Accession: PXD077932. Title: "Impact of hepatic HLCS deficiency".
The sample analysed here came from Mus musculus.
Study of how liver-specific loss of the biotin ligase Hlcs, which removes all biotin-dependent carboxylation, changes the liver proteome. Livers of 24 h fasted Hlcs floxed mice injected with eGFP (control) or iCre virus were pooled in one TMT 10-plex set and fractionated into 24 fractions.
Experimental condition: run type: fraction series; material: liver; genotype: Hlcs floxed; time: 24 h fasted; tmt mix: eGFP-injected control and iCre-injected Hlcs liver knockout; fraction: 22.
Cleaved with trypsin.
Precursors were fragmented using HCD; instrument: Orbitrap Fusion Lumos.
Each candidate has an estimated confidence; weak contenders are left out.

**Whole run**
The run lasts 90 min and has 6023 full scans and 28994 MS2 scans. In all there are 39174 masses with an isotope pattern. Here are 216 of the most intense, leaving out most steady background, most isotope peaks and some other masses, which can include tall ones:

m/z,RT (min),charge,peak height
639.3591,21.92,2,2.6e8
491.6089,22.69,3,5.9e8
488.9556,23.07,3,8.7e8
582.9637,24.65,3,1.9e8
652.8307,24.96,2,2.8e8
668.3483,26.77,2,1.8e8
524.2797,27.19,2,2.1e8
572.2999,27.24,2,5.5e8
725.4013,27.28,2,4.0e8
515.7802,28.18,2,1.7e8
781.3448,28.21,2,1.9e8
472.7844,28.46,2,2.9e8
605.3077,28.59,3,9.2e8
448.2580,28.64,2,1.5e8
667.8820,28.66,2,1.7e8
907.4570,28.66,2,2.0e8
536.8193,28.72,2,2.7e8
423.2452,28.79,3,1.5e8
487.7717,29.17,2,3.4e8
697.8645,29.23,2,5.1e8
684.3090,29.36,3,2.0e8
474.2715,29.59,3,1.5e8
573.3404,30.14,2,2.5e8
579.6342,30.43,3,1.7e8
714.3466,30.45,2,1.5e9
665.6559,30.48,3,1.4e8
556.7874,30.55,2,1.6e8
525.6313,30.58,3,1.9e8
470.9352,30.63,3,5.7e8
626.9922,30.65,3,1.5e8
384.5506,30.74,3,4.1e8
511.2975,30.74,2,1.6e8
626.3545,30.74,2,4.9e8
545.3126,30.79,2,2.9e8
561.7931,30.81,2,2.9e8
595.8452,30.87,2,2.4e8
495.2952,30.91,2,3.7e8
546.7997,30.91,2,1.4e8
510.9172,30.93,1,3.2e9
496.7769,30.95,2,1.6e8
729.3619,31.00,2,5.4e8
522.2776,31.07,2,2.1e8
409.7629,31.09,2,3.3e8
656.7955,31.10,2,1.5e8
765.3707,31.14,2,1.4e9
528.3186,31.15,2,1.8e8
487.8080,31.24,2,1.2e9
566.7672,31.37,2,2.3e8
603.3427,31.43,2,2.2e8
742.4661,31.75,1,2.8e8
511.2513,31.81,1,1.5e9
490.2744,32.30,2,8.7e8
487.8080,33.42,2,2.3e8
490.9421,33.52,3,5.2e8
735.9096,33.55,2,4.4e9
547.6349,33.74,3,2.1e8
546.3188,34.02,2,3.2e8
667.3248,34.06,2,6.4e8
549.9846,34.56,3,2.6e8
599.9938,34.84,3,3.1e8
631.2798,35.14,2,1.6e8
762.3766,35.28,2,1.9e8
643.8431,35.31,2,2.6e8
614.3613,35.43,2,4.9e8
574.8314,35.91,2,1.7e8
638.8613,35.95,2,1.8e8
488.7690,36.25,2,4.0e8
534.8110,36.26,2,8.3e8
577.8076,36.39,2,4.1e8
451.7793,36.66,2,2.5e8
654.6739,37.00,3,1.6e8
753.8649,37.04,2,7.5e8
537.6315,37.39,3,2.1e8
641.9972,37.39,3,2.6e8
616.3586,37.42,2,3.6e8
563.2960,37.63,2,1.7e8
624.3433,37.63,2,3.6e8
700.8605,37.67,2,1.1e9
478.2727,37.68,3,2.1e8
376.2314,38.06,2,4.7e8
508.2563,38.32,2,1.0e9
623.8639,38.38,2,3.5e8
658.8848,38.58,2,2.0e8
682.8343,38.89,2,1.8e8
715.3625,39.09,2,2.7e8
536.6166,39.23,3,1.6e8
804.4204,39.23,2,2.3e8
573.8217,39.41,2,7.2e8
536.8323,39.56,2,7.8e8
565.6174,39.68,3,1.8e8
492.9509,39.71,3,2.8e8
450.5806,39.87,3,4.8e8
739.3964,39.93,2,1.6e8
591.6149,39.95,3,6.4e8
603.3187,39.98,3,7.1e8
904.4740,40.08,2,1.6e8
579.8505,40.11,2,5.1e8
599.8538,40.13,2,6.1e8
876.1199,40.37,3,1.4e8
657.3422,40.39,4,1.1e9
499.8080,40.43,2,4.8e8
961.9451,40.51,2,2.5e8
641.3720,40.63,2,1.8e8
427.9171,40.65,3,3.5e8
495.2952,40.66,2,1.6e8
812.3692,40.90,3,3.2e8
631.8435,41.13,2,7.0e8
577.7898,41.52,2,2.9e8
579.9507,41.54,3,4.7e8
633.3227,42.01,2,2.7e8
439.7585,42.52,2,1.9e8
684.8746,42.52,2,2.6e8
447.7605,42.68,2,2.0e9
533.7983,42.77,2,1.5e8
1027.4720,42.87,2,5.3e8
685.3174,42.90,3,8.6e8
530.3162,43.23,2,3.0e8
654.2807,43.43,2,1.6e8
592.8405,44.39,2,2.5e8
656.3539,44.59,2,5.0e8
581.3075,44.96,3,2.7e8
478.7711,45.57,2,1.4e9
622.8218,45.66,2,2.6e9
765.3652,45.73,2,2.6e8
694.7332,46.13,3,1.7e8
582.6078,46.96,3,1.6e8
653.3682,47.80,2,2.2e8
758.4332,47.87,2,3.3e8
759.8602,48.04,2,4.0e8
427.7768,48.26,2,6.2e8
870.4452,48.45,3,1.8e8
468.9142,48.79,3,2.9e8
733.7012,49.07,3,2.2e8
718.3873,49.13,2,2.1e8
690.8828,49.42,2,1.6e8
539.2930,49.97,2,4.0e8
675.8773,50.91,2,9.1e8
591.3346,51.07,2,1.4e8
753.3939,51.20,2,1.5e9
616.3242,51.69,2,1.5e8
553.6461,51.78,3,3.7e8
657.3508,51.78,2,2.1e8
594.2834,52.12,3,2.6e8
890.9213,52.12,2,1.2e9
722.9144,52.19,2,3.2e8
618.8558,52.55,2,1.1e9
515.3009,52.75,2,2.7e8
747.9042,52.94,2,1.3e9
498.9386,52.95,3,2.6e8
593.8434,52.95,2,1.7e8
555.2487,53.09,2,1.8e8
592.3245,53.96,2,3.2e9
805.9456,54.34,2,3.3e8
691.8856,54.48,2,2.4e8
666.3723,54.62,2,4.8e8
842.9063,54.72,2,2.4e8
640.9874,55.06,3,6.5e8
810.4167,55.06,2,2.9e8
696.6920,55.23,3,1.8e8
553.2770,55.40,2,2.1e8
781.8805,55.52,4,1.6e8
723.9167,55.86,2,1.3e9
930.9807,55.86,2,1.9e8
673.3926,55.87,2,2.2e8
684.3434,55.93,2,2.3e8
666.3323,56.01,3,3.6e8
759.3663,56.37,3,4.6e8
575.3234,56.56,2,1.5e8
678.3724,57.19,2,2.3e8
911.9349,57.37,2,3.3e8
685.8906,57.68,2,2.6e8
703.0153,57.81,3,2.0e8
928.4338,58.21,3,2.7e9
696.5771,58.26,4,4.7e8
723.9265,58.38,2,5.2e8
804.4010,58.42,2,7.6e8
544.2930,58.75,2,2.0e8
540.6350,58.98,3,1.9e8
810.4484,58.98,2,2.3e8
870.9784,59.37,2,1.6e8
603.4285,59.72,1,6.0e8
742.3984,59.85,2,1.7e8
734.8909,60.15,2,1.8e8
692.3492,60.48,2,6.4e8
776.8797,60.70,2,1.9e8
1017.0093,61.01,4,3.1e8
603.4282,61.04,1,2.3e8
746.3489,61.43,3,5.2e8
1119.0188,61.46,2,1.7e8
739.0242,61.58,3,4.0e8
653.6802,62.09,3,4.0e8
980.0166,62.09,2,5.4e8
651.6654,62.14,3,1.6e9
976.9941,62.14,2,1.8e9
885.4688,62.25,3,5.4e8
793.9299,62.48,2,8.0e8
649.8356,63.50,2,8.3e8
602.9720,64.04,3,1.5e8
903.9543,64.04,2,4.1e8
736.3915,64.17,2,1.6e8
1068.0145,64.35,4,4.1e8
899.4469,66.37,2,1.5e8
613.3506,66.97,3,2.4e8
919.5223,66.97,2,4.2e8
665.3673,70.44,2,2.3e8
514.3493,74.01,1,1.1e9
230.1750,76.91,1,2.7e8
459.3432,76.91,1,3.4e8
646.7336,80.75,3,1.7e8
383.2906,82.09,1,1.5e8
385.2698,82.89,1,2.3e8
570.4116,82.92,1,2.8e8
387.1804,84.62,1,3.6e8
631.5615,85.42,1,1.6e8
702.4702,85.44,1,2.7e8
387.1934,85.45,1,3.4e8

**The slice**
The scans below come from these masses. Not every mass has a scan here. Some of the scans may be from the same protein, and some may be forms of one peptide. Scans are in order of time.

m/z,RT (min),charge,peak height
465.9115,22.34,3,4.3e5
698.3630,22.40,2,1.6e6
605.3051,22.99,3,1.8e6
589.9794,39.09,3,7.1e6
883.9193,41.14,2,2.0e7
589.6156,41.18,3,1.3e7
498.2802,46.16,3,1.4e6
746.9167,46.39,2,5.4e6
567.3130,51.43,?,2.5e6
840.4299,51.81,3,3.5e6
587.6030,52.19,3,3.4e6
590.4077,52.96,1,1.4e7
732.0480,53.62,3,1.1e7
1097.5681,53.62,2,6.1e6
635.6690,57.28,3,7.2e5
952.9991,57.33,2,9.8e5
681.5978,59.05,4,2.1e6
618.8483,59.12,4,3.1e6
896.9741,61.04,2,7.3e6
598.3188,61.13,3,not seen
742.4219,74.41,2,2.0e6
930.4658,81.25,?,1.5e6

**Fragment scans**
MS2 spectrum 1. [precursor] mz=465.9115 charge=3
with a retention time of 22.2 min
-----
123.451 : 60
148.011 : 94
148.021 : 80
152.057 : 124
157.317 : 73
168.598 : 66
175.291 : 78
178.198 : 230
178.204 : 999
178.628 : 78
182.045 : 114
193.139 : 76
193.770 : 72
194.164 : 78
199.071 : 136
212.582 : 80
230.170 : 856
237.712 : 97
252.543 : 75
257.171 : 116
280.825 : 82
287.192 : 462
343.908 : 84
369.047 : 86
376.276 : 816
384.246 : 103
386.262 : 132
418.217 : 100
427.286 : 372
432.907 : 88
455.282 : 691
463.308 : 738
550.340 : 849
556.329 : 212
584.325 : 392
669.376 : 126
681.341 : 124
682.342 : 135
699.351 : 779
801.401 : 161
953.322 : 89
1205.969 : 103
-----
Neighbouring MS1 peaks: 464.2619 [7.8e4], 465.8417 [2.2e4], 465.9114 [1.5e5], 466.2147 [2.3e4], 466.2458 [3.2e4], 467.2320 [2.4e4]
Marked peaks: 376.276 [y_1], 463.308 [y_2], 550.340 [y_3], 287.192 [b_1], 384.246 [b_2], 455.282 [b_3], 584.325 [b_4], 699.351 [b_5], 681.341 [b_5-H2O], 427.286 [a_3], 556.329 [a_4], 230.170 [intact tag]
Suggested sequence: (+229.16)-GPAEDM(+15.99)SSK(+229.16) (almost certain, 99%)

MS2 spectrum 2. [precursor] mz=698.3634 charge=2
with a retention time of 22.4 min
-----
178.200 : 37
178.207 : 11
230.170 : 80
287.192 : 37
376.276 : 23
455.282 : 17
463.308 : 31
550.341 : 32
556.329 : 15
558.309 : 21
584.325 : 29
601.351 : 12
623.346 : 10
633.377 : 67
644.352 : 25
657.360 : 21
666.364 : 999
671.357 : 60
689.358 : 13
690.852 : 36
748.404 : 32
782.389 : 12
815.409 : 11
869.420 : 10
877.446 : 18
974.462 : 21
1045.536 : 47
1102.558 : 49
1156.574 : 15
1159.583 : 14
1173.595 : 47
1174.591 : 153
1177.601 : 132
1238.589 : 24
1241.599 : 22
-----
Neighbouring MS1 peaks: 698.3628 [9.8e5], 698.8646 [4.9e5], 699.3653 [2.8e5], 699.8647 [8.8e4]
The same neutral mass as scan 1, in a different charge state and at about the same time. The peaks in common include scan 1's b_1, b_3, b_4, y_1, y_2 and y_3.
Marked peaks: 376.276 [y_1], 463.308 [y_2], 550.341 [y_3], 287.192 [b_1], 455.282 [b_3], 584.325 [b_4], 633.377 [y_4-CH4SO], 748.404 [y_5-CH4SO], 877.446 [y_6-CH4SO], 1045.536 [y_8-CH4SO], 782.389 [b_6-CH4SO], 869.420 [b_7-CH4SO], 556.329 [a_4], 666.364 [prec-CH4SO(2+)], 689.358 [prec-H2O(2+)], 230.170 [intact tag]
Suggested sequence: (+229.16)-GPAEDM(+15.99)SSK(+229.16) (highly likely, 90%)

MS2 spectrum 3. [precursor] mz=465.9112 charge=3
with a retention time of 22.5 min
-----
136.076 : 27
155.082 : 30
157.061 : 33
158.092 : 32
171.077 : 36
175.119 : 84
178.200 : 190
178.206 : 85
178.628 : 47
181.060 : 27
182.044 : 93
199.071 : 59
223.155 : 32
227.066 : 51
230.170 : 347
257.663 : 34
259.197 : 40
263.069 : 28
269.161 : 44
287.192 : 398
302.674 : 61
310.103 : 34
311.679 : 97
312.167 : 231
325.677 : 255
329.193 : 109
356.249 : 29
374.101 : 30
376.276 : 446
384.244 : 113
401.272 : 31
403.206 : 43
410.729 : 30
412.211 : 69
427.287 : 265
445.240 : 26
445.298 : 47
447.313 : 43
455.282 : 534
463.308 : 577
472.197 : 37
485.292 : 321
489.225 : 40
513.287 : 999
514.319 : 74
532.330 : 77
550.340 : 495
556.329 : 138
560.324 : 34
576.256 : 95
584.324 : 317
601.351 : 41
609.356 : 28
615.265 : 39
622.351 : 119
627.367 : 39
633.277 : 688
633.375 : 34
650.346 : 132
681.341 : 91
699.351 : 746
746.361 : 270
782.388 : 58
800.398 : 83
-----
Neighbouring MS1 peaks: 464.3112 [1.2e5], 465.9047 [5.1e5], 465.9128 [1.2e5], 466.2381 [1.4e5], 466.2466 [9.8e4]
Same neutral mass as scan 2, at another charge and at about the same time. The peaks in common include scan 2's b_1, b_3, b_4, y_1, y_2 and y_3.
Marked peaks: 376.276 [y_1], 463.308 [y_2], 550.340 [y_3], 287.192 [b_1], 384.244 [b_2], 455.282 [b_3], 584.324 [b_4], 699.351 [b_5], 445.298 [y_2-H2O], 223.155 [y_2-H2O(2+)], 532.330 [y_3-H2O], 633.375 [y_4-CH4SO], 681.341 [b_5-H2O], 782.388 [b_6-CH4SO], 259.197 [a_1], 356.249 [a_2], 427.287 [a_3], 556.329 [a_4], 263.069 [int DM(+15.99)], 230.170 [intact tag]
Suggested sequence: (+229.16)-GPAEDM(+15.99)SSK(+229.16) (almost certain, 99%)
Apparently also in the isolation window: (+229.16)-GPEHLGSC(+57.02)PGR [z=3] - 175.119 [y_1], 329.193 [y_3], 489.225 [y_4], 513.287 [b_3], 576.256 [y_5], 633.277 [y_6], 650.346 [b_4], 746.361 [y_7]

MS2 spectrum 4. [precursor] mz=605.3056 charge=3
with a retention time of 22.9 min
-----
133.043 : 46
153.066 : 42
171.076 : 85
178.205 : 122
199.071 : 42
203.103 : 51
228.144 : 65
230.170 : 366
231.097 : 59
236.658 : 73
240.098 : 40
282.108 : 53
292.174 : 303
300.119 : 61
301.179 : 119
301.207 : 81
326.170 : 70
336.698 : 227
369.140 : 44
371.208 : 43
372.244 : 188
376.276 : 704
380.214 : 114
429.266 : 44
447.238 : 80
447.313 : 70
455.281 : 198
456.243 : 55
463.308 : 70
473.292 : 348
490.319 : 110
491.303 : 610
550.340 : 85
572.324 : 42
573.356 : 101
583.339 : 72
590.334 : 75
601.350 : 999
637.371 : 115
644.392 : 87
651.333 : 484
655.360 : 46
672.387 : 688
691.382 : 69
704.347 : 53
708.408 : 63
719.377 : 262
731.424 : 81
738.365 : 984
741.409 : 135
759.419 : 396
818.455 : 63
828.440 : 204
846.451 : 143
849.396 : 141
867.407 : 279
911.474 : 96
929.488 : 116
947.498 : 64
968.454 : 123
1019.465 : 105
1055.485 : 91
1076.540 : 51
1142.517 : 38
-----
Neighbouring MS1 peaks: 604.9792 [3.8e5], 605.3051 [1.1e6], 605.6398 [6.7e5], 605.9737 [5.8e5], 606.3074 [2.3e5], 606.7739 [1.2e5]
Marked peaks: 376.276 [y_1], 491.303 [y_2], 651.333 [y_3], 326.170 [y_3(2+)], 738.365 [y_4], 867.407 [y_5], 968.454 [y_6], 1055.485 [y_7], 1142.517 [y_8], 301.207 [b_1], 372.244 [b_2], 473.292 [b_3], 601.350 [b_4], 672.387 [b_5], 759.419 [b_6], 846.451 [b_7], 947.498 [b_8], 1076.540 [b_9], 849.396 [y_5-H2O], 455.281 [b_3-H2O], 583.339 [b_4-H2O], 655.360 [b_5-NH3], 741.409 [b_6-H2O], 828.440 [b_7-H2O], 929.488 [b_8-H2O], 573.356 [a_4], 644.392 [a_5], 731.424 [a_6], 818.455 [a_7], 203.103 [int TE-CO], 231.097 [int TE], 133.043 [immonium C(cam)], 230.170 [intact tag]
Suggested sequence: (+229.16)-AATQASSTESC(+57.02)DK(+229.16) (almost certain, 99%)

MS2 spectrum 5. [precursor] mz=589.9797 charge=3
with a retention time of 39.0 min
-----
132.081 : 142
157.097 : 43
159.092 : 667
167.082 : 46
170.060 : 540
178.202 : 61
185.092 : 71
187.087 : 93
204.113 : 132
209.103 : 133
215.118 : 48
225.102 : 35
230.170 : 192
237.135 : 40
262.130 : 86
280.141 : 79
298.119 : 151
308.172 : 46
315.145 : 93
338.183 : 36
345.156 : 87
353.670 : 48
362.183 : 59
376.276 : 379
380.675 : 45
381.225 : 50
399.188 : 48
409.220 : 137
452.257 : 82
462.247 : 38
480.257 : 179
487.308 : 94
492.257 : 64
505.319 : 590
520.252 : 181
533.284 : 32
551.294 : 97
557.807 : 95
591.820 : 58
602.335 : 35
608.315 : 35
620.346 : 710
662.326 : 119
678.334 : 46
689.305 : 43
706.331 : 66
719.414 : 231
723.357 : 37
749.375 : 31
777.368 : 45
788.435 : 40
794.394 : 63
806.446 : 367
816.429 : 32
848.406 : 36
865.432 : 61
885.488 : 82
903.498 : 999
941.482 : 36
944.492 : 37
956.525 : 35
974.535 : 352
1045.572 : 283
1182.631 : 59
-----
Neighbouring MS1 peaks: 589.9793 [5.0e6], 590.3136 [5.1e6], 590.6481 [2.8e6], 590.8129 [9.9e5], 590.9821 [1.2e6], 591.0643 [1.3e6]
Marked peaks: 376.276 [y_1], 505.319 [y_2], 620.346 [y_3], 719.414 [y_4], 806.446 [y_5], 903.498 [y_6], 452.257 [y_6(2+)], 974.535 [y_7], 1045.572 [y_8], 1182.631 [y_9], 591.820 [y_9(2+)], 315.145 [b_2], 723.357 [b_6], 362.183 [b_6(2+)], 794.394 [b_7], 865.432 [b_8], 487.308 [y_2-H2O], 602.335 [y_3-H2O], 788.435 [y_5-H2O], 885.488 [y_6-H2O], 956.525 [y_7-H2O], 298.119 [b_2-NH3], 706.331 [b_6-NH3], 353.670 [b_6-NH3(2+)], 777.368 [b_7-NH3], 848.406 [b_8-NH3], 157.097 [int PS-CO], 167.082 [int PS-H2O], 185.092 [int PS], 209.103 [int HA], 237.135 [int VH], 280.141 [int HAA], 308.172 [int VHA], 338.183 [int TVH], 399.188 [int PSVD], 409.220 [int ATVH], 159.092 [immonium W], 230.170 [intact tag]
Suggested sequence: WQATVHAAPSVDEK(+229.16) (almost certain, 99%)

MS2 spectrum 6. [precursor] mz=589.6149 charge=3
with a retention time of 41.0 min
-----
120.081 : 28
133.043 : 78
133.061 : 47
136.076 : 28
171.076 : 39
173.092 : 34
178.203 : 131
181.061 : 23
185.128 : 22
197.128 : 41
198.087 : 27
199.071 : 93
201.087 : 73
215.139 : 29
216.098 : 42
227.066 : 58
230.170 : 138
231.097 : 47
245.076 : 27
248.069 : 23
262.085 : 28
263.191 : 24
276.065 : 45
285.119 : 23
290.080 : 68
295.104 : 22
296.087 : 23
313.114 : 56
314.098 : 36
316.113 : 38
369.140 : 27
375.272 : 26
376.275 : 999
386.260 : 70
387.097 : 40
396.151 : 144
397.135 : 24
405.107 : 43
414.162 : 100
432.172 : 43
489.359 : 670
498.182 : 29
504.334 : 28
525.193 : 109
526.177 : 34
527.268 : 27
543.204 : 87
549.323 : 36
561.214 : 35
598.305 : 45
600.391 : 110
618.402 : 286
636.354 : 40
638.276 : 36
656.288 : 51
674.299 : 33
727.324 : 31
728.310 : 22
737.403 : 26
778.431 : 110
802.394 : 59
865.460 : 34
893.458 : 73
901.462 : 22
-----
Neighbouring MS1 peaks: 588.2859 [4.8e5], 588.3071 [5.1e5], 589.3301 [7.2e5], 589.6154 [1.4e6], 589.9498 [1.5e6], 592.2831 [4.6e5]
Marked peaks: 376.275 [y_1], 489.359 [y_2], 618.402 [y_3], 778.431 [y_4], 893.458 [y_5], 432.172 [b_4], 561.214 [b_5], 674.299 [b_6], 600.391 [y_3-H2O], 199.071 [b_2-H2O], 313.114 [b_3-H2O], 314.098 [b_3-NH3], 414.162 [b_4-H2O], 543.204 [b_5-H2O], 656.288 [b_6-H2O], 727.324 [b_7-H2O], 728.310 [b_7-NH3], 173.092 [int AE-CO], 185.128 [int LA], 198.087 [int NT-H2O], 201.087 [int AE], 216.098 [int NT], 227.066 [int ED-H2O], 231.097 [int TE], 245.076 [int ED], 248.069 [int DC(+57.02)-CO], 262.085 [int C(+57.02)E-CO], 276.065 [int DC(+57.02)], 290.080 [int C(+57.02)E], 316.113 [int AED], 387.097 [int EDC(+57.02)-H2O], 405.107 [int EDC(+57.02)], 133.043 [immonium C(cam)], 230.170 [intact tag]
Suggested sequence: ESNTELAEDC(+57.02)EIK(+229.16) (almost certain, 99%)

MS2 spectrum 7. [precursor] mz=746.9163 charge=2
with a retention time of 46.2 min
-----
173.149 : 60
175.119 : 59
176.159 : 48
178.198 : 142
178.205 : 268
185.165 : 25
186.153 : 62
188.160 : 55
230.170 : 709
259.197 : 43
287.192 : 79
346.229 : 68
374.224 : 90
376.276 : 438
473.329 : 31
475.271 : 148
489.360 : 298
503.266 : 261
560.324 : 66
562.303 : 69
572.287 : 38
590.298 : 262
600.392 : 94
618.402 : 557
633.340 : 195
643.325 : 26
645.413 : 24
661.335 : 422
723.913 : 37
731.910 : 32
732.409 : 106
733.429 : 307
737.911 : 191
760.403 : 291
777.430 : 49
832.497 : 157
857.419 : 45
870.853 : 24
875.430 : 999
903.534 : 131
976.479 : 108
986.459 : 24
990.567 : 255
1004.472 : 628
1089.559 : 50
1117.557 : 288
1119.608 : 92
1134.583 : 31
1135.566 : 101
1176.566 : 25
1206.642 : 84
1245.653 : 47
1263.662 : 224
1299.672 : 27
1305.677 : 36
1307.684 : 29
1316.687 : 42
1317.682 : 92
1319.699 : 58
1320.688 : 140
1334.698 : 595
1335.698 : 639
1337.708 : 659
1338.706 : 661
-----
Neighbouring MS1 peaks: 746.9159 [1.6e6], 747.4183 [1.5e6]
Marked peaks: 376.276 [y_1], 489.360 [y_2], 618.402 [y_3], 733.429 [y_4], 832.497 [y_5], 903.534 [y_6], 990.567 [y_7], 1119.608 [y_8], 1206.642 [y_9], 287.192 [b_1], 374.224 [b_2], 503.266 [b_3], 590.298 [b_4], 661.335 [b_5], 760.403 [b_6], 875.430 [b_7], 1004.472 [b_8], 1117.557 [b_9], 600.392 [y_3-H2O], 572.287 [b_4-H2O], 643.325 [b_5-H2O], 857.419 [b_7-H2O], 986.459 [b_8-H2O], 259.197 [a_1], 346.229 [a_2], 475.271 [a_3], 562.303 [a_4], 633.340 [a_5], 732.409 [a_6], 976.479 [a_8], 1089.559 [a_9], 737.911 [prec-H2O(2+)], 230.170 [intact tag]
Suggested sequence: (+229.16)-GSESAVDELK(+229.16) (almost certain, 99%)

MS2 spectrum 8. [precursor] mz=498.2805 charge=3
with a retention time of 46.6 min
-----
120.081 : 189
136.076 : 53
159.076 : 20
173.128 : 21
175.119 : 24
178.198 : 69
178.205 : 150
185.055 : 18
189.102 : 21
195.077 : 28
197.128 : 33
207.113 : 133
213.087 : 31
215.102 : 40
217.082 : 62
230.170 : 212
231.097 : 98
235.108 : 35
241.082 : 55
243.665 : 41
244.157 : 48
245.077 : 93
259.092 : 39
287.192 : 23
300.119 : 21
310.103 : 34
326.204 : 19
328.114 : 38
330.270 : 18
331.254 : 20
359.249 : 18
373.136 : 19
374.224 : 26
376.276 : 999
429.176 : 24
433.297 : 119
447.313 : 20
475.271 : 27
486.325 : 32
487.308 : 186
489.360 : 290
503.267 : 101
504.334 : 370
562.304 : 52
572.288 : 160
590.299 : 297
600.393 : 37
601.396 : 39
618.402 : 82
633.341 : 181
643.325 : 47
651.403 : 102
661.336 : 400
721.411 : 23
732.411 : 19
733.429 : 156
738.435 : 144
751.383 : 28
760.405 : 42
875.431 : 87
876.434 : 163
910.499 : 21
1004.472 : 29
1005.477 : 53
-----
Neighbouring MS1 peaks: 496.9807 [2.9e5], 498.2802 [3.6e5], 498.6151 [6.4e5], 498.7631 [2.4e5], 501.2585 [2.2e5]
Same neutral mass as scan 7, at another charge and at about the same time. Recurring here: scan 7's b_5, b_6, b_7, b_8, y_1, y_2, y_3 and y_4.
Marked peaks: 376.276 [y_1], 489.360 [y_2], 618.402 [y_3], 733.429 [y_4], 287.192 [b_1], 374.224 [b_2], 503.267 [b_3], 590.299 [b_4], 661.336 [b_5], 760.405 [b_6], 875.431 [b_7], 1004.472 [b_8], 359.249 [y_1-NH3], 600.393 [y_3-H2O], 572.288 [b_4-H2O], 643.325 [b_5-H2O], 475.271 [a_3], 562.304 [a_4], 633.341 [a_5], 732.411 [a_6], 159.076 [int SA], 215.102 [int VD], 217.082 [int SE], 245.077 [int DE], 230.170 [intact tag]
Suggested sequence: (+229.16)-GSESAVDELK(+229.16) (almost certain, 99%)

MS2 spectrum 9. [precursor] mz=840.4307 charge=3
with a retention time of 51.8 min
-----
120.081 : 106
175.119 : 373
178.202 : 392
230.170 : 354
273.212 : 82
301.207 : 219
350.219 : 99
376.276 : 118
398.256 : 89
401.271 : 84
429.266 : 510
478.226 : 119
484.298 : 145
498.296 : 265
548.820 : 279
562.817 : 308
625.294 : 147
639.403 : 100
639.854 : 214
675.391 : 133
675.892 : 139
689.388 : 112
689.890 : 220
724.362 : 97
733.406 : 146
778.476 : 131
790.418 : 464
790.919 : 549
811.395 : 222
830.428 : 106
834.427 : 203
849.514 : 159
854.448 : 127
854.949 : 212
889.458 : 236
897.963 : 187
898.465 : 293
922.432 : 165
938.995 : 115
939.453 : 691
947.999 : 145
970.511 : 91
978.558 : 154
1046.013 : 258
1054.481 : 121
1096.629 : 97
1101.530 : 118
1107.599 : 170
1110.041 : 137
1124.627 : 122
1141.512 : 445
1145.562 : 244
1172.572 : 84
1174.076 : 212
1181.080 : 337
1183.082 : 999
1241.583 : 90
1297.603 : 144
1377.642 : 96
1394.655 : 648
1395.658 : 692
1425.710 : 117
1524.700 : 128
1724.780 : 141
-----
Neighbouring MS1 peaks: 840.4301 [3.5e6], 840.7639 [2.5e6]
Marked peaks: 175.119 [y_1], 478.226 [y_4], 625.294 [y_5], 724.362 [y_6], 811.395 [y_7], 939.453 [y_8], 1054.481 [y_9], 1141.512 [y_10], 1297.603 [y_12], 1394.655 [y_13], 301.207 [b_1], 429.266 [b_2], 639.403 [b_4], 398.256 [b_5(2+)], 498.296 [b_7(2+)], 1124.627 [b_8], 562.817 [b_8(2+)], 639.854 [b_10(2+)], 689.388 [b_11(2+)], 790.418 [b_13(2+)], 854.448 [b_14(2+)], 897.963 [b_15(2+)], 922.432 [y_8-NH3], 778.476 [b_5-NH3], 849.514 [b_6-NH3], 978.558 [b_7-NH3], 1107.599 [b_8-NH3], 889.458 [b_15-NH3(2+)], 273.212 [a_1], 401.271 [a_2], 1096.629 [a_8], 834.427 [prec-NH3(3+)], 120.081 [immonium F], 230.170 [intact tag], 689.890 [b_11(2+) M+1], 790.919 [b_13(2+) M+1], 854.949 [b_14(2+) M+1], 898.465 [b_15(2+) M+1], 1395.658 [y_13 M+1]
Suggested sequence: (+229.16)-AQPLRAEEPGVSDQSVFSSER via the M+1 peak (almost certain, 99%)

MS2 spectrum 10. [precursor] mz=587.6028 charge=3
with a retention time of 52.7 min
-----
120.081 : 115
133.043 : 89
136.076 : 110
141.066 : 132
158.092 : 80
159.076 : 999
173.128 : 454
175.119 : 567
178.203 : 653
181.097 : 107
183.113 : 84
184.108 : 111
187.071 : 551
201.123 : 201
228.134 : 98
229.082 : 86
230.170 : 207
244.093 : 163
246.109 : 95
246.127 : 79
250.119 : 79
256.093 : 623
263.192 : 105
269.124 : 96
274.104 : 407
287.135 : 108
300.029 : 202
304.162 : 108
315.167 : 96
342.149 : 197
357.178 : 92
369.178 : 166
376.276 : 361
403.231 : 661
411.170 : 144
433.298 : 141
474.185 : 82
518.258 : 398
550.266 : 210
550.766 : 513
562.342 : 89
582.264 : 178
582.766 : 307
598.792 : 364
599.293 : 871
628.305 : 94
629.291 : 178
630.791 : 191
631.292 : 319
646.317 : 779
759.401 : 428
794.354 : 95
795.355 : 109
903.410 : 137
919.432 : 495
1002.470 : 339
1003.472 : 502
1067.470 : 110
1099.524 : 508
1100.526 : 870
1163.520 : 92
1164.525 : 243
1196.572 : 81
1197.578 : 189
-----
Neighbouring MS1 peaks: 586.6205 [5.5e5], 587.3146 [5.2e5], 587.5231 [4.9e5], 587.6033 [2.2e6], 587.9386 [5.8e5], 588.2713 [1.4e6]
Marked peaks: 175.119 [y_1], 304.162 [y_2], 403.231 [y_3], 518.258 [y_4], 646.317 [y_5], 759.401 [y_6], 919.432 [y_7], 1163.520 [y_9], 582.264 [y_9(2+)], 630.791 [y_10(2+)], 187.071 [b_2], 274.104 [b_3], 158.092 [y_1-NH3], 287.135 [y_2-NH3], 628.305 [y_5-H2O], 629.291 [y_5-NH3], 1002.470 [y_8-CH4SO], 1099.524 [y_9-CH4SO], 550.266 [y_9-CH4SO(2+)], 1196.572 [y_10-CH4SO], 598.792 [y_10-CH4SO(2+)], 256.093 [b_3-H2O], 369.178 [b_4-H2O], 159.076 [a_2], 246.109 [a_3], 173.128 [int SI-CO], 183.113 [int SI-H2O], 201.123 [int SI], 228.134 [int IN], 244.093 [int QD], 315.167 [int SIN], 342.149 [int PPM(+15.99)], 357.178 [int LQD], 133.043 [immonium C(cam)]
Suggested sequence: DASINPPM(+15.99)C(+57.02)LQDVER (highly likely, 95%); DASINPP(+15.99)MC(+57.02)LQDVER (less likely, 5%)
The fragments leave the site open.

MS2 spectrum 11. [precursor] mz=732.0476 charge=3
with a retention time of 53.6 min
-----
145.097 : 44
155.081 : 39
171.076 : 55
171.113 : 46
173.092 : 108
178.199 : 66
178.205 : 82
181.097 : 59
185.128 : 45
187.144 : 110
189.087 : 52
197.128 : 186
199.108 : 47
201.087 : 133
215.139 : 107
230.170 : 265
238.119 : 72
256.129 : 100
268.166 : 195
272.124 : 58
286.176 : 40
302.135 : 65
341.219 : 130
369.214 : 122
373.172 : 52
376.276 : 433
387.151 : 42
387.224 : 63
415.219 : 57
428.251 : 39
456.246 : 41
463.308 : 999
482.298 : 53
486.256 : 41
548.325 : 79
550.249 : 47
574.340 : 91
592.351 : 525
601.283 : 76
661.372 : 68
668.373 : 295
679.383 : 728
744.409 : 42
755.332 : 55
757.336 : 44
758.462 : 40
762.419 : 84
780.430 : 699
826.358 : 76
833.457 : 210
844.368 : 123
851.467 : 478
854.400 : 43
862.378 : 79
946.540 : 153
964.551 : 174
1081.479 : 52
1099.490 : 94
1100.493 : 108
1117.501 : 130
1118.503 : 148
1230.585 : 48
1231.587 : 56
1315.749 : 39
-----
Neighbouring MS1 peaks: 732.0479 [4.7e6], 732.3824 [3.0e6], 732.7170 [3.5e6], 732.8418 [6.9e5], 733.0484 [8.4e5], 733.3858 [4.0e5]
Marked peaks: 376.276 [y_1], 463.308 [y_2], 592.351 [y_3], 679.383 [y_4], 780.430 [y_5], 851.467 [y_6], 964.551 [y_7], 215.139 [b_2], 286.176 [b_3], 415.219 [b_4], 486.256 [b_5], 601.283 [b_6], 862.378 [b_9], 1117.501 [b_12], 1230.585 [b_13], 574.340 [y_3-H2O], 661.372 [y_4-H2O], 762.419 [y_5-H2O], 833.457 [y_6-H2O], 946.540 [y_7-H2O], 197.128 [b_2-H2O], 268.166 [b_3-H2O], 757.336 [b_8-H2O], 844.368 [b_9-H2O], 1099.490 [b_12-H2O], 187.144 [a_2], 387.224 [a_4], 145.097 [int TA-CO], 155.081 [int TA-H2O], 171.076 [int TS-H2O], 171.113 [int GI], 173.092 [int TA], 181.097 [int PT-H2O], 185.128 [int LA], 189.087 [int TS], 199.108 [int PT], 201.087 [int AE], 238.119 [int PTG-H2O], 256.129 [int PTG], 272.124 [int AEA], 302.135 [int TAE], 369.214 [int PTGI], 373.172 [int TAEA], 387.151 [int AEAD], 482.298 [int PTGIL], 230.170 [intact tag], 1100.493 [b_12-H2O M+1], 1118.503 [b_12 M+1], 1231.587 [b_13 M+1]
Suggested sequence: LTAEADSSSPTGILATSESK(+229.16) (almost certain, 99%)

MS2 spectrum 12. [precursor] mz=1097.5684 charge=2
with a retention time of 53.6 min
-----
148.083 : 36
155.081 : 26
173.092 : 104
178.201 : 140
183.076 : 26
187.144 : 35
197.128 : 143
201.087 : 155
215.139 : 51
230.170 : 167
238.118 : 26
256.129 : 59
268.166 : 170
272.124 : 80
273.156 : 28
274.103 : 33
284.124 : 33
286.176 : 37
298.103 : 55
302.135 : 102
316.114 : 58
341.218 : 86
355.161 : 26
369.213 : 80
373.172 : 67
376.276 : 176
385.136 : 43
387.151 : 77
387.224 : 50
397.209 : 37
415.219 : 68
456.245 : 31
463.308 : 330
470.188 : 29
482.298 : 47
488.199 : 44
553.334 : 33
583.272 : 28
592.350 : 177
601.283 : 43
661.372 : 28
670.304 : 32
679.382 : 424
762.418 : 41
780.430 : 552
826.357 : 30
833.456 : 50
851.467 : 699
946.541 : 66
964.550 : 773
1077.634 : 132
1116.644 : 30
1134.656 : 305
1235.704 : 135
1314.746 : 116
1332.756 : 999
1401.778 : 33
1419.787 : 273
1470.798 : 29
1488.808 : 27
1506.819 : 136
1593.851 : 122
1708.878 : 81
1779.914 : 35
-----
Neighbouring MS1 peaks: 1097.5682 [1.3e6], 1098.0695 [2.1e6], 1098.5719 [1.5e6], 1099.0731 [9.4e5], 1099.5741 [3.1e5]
The same neutral mass as scan 11, in a different charge state and at about the same time. The peaks in common include that scan's b_6, y_1, y_2, y_3, y_4, y_5, y_6 and y_7.
Marked peaks: 376.276 [y_1], 463.308 [y_2], 592.350 [y_3], 679.382 [y_4], 780.430 [y_5], 851.467 [y_6], 964.550 [y_7], 1077.634 [y_8], 1134.656 [y_9], 1235.704 [y_10], 1332.756 [y_11], 1419.787 [y_12], 1506.819 [y_13], 1593.851 [y_14], 1708.878 [y_15], 1779.914 [y_16], 215.139 [b_2], 286.176 [b_3], 415.219 [b_4], 601.283 [b_6], 661.372 [y_4-H2O], 762.418 [y_5-H2O], 833.456 [y_6-H2O], 946.541 [y_7-H2O], 1116.644 [y_9-H2O], 1314.746 [y_11-H2O], 1401.778 [y_12-H2O], 1488.808 [y_13-H2O], 197.128 [b_2-H2O], 268.166 [b_3-H2O], 397.209 [b_4-H2O], 583.272 [b_6-H2O], 670.304 [b_7-H2O], 187.144 [a_2], 387.224 [a_4], 155.081 [int TA-H2O], 173.092 [int TA], 183.076 [int AE-H2O], 201.087 [int AE], 238.118 [int PTG-H2O], 256.129 [int PTG], 272.124 [int AEA], 274.103 [int ADS], 284.124 [int TAE-H2O], 298.103 [int EAD-H2O], 302.135 [int TAE], 316.114 [int EAD], 369.213 [int PTGI], 373.172 [int TAEA], 387.151 [int AEAD], 482.298 [int PTGIL], 553.334 [int PTGILA], 230.170 [intact tag]
Suggested sequence: LTAEADSSSPTGILATSESK(+229.16) (almost certain, 99%)

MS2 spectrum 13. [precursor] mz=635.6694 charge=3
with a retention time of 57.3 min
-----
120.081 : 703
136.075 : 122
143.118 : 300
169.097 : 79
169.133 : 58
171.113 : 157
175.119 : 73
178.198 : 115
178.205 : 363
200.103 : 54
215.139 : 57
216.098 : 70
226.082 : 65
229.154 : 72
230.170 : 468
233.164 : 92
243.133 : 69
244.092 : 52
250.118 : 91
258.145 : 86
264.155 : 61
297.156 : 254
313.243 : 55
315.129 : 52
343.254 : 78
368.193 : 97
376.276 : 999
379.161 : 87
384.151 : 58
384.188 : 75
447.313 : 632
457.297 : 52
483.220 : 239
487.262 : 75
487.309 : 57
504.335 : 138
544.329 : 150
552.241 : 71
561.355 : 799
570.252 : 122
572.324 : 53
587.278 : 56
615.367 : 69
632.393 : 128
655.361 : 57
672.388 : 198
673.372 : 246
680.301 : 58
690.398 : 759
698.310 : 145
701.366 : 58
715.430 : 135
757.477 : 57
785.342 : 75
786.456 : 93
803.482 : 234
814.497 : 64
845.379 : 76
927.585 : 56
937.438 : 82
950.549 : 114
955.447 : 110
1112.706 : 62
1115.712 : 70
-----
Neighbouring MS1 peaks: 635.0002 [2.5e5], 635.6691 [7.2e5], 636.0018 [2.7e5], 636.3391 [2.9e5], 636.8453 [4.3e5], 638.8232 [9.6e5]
Marked peaks: 376.276 [y_1], 447.313 [y_2], 561.355 [y_3], 690.398 [y_4], 803.482 [y_5], 950.549 [y_6], 171.113 [b_2], 258.145 [b_3], 955.447 [b_10], 544.329 [y_3-NH3], 672.388 [y_4-H2O], 673.372 [y_4-NH3], 786.456 [y_5-NH3], 937.438 [b_10-H2O], 143.118 [a_2], 169.097 [int PA], 200.103 [int AQ], 215.139 [int LE-CO], 216.098 [int SQ], 226.082 [int EN-H2O], 243.133 [int LE], 244.092 [int EN], 297.156 [int PAQ], 315.129 [int QAD], 368.193 [int PAQA], 384.188 [int SPAQ], 483.220 [int PAQAD], 570.252 [int PAQADS], 120.081 [immonium F], 230.170 [intact tag]
Suggested sequence: GLSPAQADSQFLENAK(+229.16) (almost certain, 99%)

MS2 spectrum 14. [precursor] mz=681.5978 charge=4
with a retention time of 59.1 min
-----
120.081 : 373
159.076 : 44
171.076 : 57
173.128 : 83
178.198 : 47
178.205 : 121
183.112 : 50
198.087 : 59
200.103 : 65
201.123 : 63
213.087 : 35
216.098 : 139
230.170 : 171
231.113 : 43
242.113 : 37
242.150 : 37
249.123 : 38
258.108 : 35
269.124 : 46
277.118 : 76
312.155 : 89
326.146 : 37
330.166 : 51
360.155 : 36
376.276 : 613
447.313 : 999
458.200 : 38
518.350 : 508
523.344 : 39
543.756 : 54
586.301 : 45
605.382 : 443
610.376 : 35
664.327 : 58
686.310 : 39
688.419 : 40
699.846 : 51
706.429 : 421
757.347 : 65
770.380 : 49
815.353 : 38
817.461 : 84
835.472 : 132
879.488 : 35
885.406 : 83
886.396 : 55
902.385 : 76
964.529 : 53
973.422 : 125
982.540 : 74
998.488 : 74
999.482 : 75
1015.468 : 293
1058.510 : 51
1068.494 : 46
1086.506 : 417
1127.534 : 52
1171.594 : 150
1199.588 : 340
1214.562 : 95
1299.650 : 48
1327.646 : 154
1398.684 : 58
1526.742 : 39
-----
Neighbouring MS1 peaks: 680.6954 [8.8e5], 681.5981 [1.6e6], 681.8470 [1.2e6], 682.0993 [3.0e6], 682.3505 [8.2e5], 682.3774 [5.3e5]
Marked peaks: 376.276 [y_1], 447.313 [y_2], 518.350 [y_3], 605.382 [y_4], 706.429 [y_5], 835.472 [y_6], 982.540 [y_7], 201.123 [b_2], 330.166 [b_3], 1015.468 [b_9], 1086.506 [b_10], 543.756 [b_10(2+)], 1199.588 [b_11], 1327.646 [b_12], 664.327 [b_12(2+)], 1398.684 [b_13], 699.846 [b_13(2+)], 1526.742 [b_15], 688.419 [y_5-H2O], 817.461 [y_6-H2O], 964.529 [y_7-H2O], 183.112 [b_2-H2O], 312.155 [b_3-H2O], 1068.494 [b_10-H2O], 173.128 [a_2], 1058.510 [a_10], 1171.594 [a_11], 1299.650 [a_12], 159.076 [int AS], 198.087 [int SQ-H2O], 200.103 [int QA], 216.098 [int SQ], 242.150 [int LQ], 249.123 [int FE-CO], 258.108 [int ADA], 277.118 [int FE], 458.200 [int DDRA], 120.081 [immonium F], 230.170 [intact tag]
Suggested sequence: LSELDDRADALQAGASQFETSAAK(+229.16) (almost certain, 99%)

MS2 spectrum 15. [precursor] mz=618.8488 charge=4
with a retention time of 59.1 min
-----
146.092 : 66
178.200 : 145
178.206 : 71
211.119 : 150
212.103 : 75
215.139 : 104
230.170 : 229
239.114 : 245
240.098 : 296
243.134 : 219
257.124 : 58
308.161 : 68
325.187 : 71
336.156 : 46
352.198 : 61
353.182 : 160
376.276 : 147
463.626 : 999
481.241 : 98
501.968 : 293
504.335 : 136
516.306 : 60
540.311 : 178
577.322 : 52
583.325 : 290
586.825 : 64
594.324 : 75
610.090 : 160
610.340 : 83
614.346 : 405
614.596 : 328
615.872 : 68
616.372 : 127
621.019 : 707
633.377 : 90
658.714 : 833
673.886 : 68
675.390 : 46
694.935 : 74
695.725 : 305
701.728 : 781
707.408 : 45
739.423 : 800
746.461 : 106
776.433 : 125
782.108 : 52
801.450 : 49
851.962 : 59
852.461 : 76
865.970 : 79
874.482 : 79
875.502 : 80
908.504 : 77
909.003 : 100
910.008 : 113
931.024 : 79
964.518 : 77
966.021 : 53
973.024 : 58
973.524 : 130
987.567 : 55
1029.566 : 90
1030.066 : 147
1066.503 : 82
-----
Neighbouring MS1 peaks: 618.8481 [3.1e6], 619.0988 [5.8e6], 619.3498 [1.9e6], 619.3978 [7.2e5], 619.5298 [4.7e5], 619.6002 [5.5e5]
Marked peaks: 376.276 [y_1], 504.335 [y_2], 633.377 [y_3], 746.461 [y_4], 875.502 [y_5], 516.306 [y_6(2+)], 694.935 [y_7(2+)], 463.626 [y_7(3+)], 501.968 [y_8(3+)], 540.311 [y_9(3+)], 874.482 [y_10(2+)], 583.325 [y_10(3+)], 931.024 [y_11(2+)], 621.019 [y_11(3+)], 987.567 [y_12(2+)], 658.714 [y_12(3+)], 701.728 [y_13(3+)], 739.423 [y_14(3+)], 782.108 [y_15(3+)], 257.124 [b_2], 801.450 [y_9-NH3(2+)], 865.970 [y_10-NH3(2+)], 239.114 [b_2-H2O], 240.098 [b_2-NH3], 352.198 [b_3-H2O], 353.182 [b_3-NH3], 481.241 [b_4-H2O], 594.324 [b_5-H2O], 707.408 [b_6-H2O], 1066.503 [b_9-H2O], 614.346 [prec-H2O(4+)], 614.596 [prec-NH3(4+)], 215.139 [int LE-CO], 243.134 [int LE], 230.170 [intact tag]
Suggested sequence: QQLELLEDDK(+229.16)RELEQK(+229.16) (almost certain, 99%)

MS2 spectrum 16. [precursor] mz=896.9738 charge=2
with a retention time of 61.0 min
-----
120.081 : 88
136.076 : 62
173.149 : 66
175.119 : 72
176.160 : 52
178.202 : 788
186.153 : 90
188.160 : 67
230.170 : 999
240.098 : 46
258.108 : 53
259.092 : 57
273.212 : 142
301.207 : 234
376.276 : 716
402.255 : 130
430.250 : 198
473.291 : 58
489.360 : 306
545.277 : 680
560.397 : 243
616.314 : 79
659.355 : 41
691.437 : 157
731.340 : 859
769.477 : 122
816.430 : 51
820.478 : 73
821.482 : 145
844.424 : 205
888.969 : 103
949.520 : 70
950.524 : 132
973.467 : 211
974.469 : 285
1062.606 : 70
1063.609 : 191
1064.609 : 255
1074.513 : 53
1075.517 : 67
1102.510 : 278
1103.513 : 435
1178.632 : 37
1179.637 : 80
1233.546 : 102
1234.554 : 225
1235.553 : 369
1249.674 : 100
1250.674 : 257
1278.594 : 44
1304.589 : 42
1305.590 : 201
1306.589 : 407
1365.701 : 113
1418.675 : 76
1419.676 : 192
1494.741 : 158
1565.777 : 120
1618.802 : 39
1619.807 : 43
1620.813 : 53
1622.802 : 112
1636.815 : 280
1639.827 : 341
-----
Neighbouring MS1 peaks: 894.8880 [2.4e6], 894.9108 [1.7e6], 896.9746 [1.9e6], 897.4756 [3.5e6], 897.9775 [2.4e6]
Marked peaks: 376.276 [y_1], 489.360 [y_2], 560.397 [y_3], 691.437 [y_4], 820.478 [y_5], 949.520 [y_6], 1062.606 [y_7], 301.207 [b_1], 430.250 [b_2], 545.277 [b_3], 616.314 [b_4], 731.340 [b_5], 844.424 [b_6], 973.467 [b_7], 1102.510 [b_8], 1233.546 [b_9], 1304.589 [b_10], 273.212 [a_1], 402.255 [a_2], 816.430 [a_6], 1074.513 [a_8], 230.170 [intact tag], 1075.517 [a_8 M+1]
Suggested sequence: (+229.16)-AEDADIEEMALK(+229.16) (almost certain, 99%)

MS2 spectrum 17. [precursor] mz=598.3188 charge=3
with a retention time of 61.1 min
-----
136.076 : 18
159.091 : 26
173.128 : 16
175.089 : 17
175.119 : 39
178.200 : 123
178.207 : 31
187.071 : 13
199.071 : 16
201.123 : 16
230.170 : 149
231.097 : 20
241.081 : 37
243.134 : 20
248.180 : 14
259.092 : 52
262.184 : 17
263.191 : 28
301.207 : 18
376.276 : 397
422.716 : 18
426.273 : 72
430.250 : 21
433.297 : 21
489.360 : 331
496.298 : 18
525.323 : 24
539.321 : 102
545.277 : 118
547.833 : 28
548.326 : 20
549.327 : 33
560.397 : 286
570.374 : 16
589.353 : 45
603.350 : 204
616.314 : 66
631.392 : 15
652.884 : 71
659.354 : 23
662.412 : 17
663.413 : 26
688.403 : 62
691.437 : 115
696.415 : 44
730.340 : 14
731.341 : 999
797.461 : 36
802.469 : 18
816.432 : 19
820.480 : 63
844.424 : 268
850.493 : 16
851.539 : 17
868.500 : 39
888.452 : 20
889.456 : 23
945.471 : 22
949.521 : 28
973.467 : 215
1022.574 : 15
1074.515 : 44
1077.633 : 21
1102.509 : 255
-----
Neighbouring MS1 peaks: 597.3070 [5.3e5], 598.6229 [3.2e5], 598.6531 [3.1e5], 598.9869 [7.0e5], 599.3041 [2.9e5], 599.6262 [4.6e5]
Same neutral mass as scan 16, in a different charge state and at about the same time. Shared peaks include that scan's b_7, b_8, y_1, y_2, y_3, y_4, y_5 and y_6.
Marked peaks: 376.276 [y_1], 489.360 [y_2], 560.397 [y_3], 691.437 [y_4], 820.480 [y_5], 949.521 [y_6], 301.207 [b_1], 430.250 [b_2], 545.277 [b_3], 616.314 [b_4], 731.341 [b_5], 844.424 [b_6], 973.467 [b_7], 1102.509 [b_8], 802.469 [y_5-H2O], 816.432 [a_6], 945.471 [a_7], 1074.515 [a_8], 187.071 [int DA], 231.097 [int EE-CO], 241.081 [int EE-H2O], 243.134 [int IE], 259.092 [int EE], 230.170 [intact tag]
Suggested sequence: (+229.16)-AEDADIEEMALK(+229.16) (almost certain, 99%)

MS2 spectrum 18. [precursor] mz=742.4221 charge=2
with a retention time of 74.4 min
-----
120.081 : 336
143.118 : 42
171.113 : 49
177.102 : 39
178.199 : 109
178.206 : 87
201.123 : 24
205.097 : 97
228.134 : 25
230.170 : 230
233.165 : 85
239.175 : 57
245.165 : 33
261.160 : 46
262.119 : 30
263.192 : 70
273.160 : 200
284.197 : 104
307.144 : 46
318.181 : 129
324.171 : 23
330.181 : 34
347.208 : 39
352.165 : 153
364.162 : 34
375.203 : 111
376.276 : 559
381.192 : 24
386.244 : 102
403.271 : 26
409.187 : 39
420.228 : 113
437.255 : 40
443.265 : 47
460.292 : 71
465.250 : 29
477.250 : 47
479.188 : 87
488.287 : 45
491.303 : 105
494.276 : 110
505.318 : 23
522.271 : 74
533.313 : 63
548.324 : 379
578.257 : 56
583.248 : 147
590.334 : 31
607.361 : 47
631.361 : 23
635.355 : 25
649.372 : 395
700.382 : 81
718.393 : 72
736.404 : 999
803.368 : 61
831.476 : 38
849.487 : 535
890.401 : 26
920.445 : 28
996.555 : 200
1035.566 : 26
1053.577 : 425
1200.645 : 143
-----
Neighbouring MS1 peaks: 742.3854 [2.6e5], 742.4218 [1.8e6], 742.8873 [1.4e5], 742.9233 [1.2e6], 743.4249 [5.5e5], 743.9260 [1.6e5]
Marked peaks: 376.276 [y_1], 491.303 [y_2], 548.324 [y_3], 649.372 [y_4], 736.404 [y_5], 849.487 [y_6], 996.555 [y_7], 1053.577 [y_8], 1200.645 [y_9], 171.113 [b_2], 284.197 [b_3], 488.287 [b_5], 635.355 [b_6], 631.361 [y_4-H2O], 718.393 [y_5-H2O], 831.476 [y_6-H2O], 1035.566 [y_8-H2O], 143.118 [a_2], 460.292 [a_5], 607.361 [a_6], 177.102 [int FG-CO], 201.123 [int LS], 205.097 [int FG], 233.165 [int IF-CO], 261.160 [int IF], 318.181 [int GIF], 352.165 [int FGF], 375.203 [int GIFG], 465.250 [int IFGF], 120.081 [immonium F], 230.170 [intact tag]
Suggested sequence: LGIFGFLSTGDK(+229.16) (almost certain, 99%)

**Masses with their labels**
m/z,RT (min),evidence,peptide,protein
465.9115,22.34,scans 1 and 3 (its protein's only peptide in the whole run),(+229.16)-GPAEDM(+15.99)SSK(+229.16),Ckap5 (rests on one peptide)
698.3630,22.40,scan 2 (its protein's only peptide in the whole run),(+229.16)-GPAEDM(+15.99)SSK(+229.16),Ckap5 (rests on one peptide)
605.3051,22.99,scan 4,(+229.16)-AATQASSTESC(+57.02)DK(+229.16),Tmpo
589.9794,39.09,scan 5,WQATVHAAPSVDEK(+229.16),Mrps30
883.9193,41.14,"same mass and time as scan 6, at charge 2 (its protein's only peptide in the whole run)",ESNTELAEDC(+57.02)EIK(+229.16),Kng1 (rests on one peptide)
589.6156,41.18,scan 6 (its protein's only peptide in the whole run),ESNTELAEDC(+57.02)EIK(+229.16),Kng1 (rests on one peptide)
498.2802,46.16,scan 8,(+229.16)-GSESAVDELK(+229.16),Shtn1
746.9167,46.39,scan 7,(+229.16)-GSESAVDELK(+229.16),Shtn1
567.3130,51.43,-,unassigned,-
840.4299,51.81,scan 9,(+229.16)-AQPLRAEEPGVSDQSVFSSER via the M+1 peak,Tmpo
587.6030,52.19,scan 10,DASINPPM(+15.99)C(+57.02)LQDVER (site uncertain),Ces3a
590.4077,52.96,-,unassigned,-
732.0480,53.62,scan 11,LTAEADSSSPTGILATSESK(+229.16),Shtn1
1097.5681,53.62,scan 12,LTAEADSSSPTGILATSESK(+229.16),Shtn1
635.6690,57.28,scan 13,GLSPAQADSQFLENAK(+229.16),Epb41l2
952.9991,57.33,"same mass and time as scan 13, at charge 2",GLSPAQADSQFLENAK(+229.16),Epb41l2
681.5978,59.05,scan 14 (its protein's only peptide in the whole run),LSELDDRADALQAGASQFETSAAK(+229.16),Vamp3 (or a close relative) (rests on one peptide)
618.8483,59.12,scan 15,QQLELLEDDK(+229.16)RELEQK(+229.16),Shtn1
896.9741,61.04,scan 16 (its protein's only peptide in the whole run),(+229.16)-AEDADIEEMALK(+229.16),Sepsecs (rests on one peptide)
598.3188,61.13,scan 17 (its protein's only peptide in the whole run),(+229.16)-AEDADIEEMALK(+229.16),Sepsecs (rests on one peptide)
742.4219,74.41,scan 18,LGIFGFLSTGDK(+229.16),Ces3a (or a close relative)
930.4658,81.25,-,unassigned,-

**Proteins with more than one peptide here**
- Scans 4 and 9: 2 peptides of Lamina-associated polypeptide 2, isoforms alpha/zeta (Tmpo, Q61033). These scans cover residues 335-355 and 550-562 of its 693 residues.
- Scans 7, 8, 11, 12 and 15: 3 peptides of Shootin-1 (Shtn1, Q8K2Q9). These scans cover residues 308-323, 441-450 and 486-505 of its 631 residues.
- Scans 10 and 18: 2 peptides of Carboxylesterase 3A (Ces3a, Q63880). These scans cover residues 92-106 and 183-194 of its 571 residues. 1 of the peptides could also come from a close relative.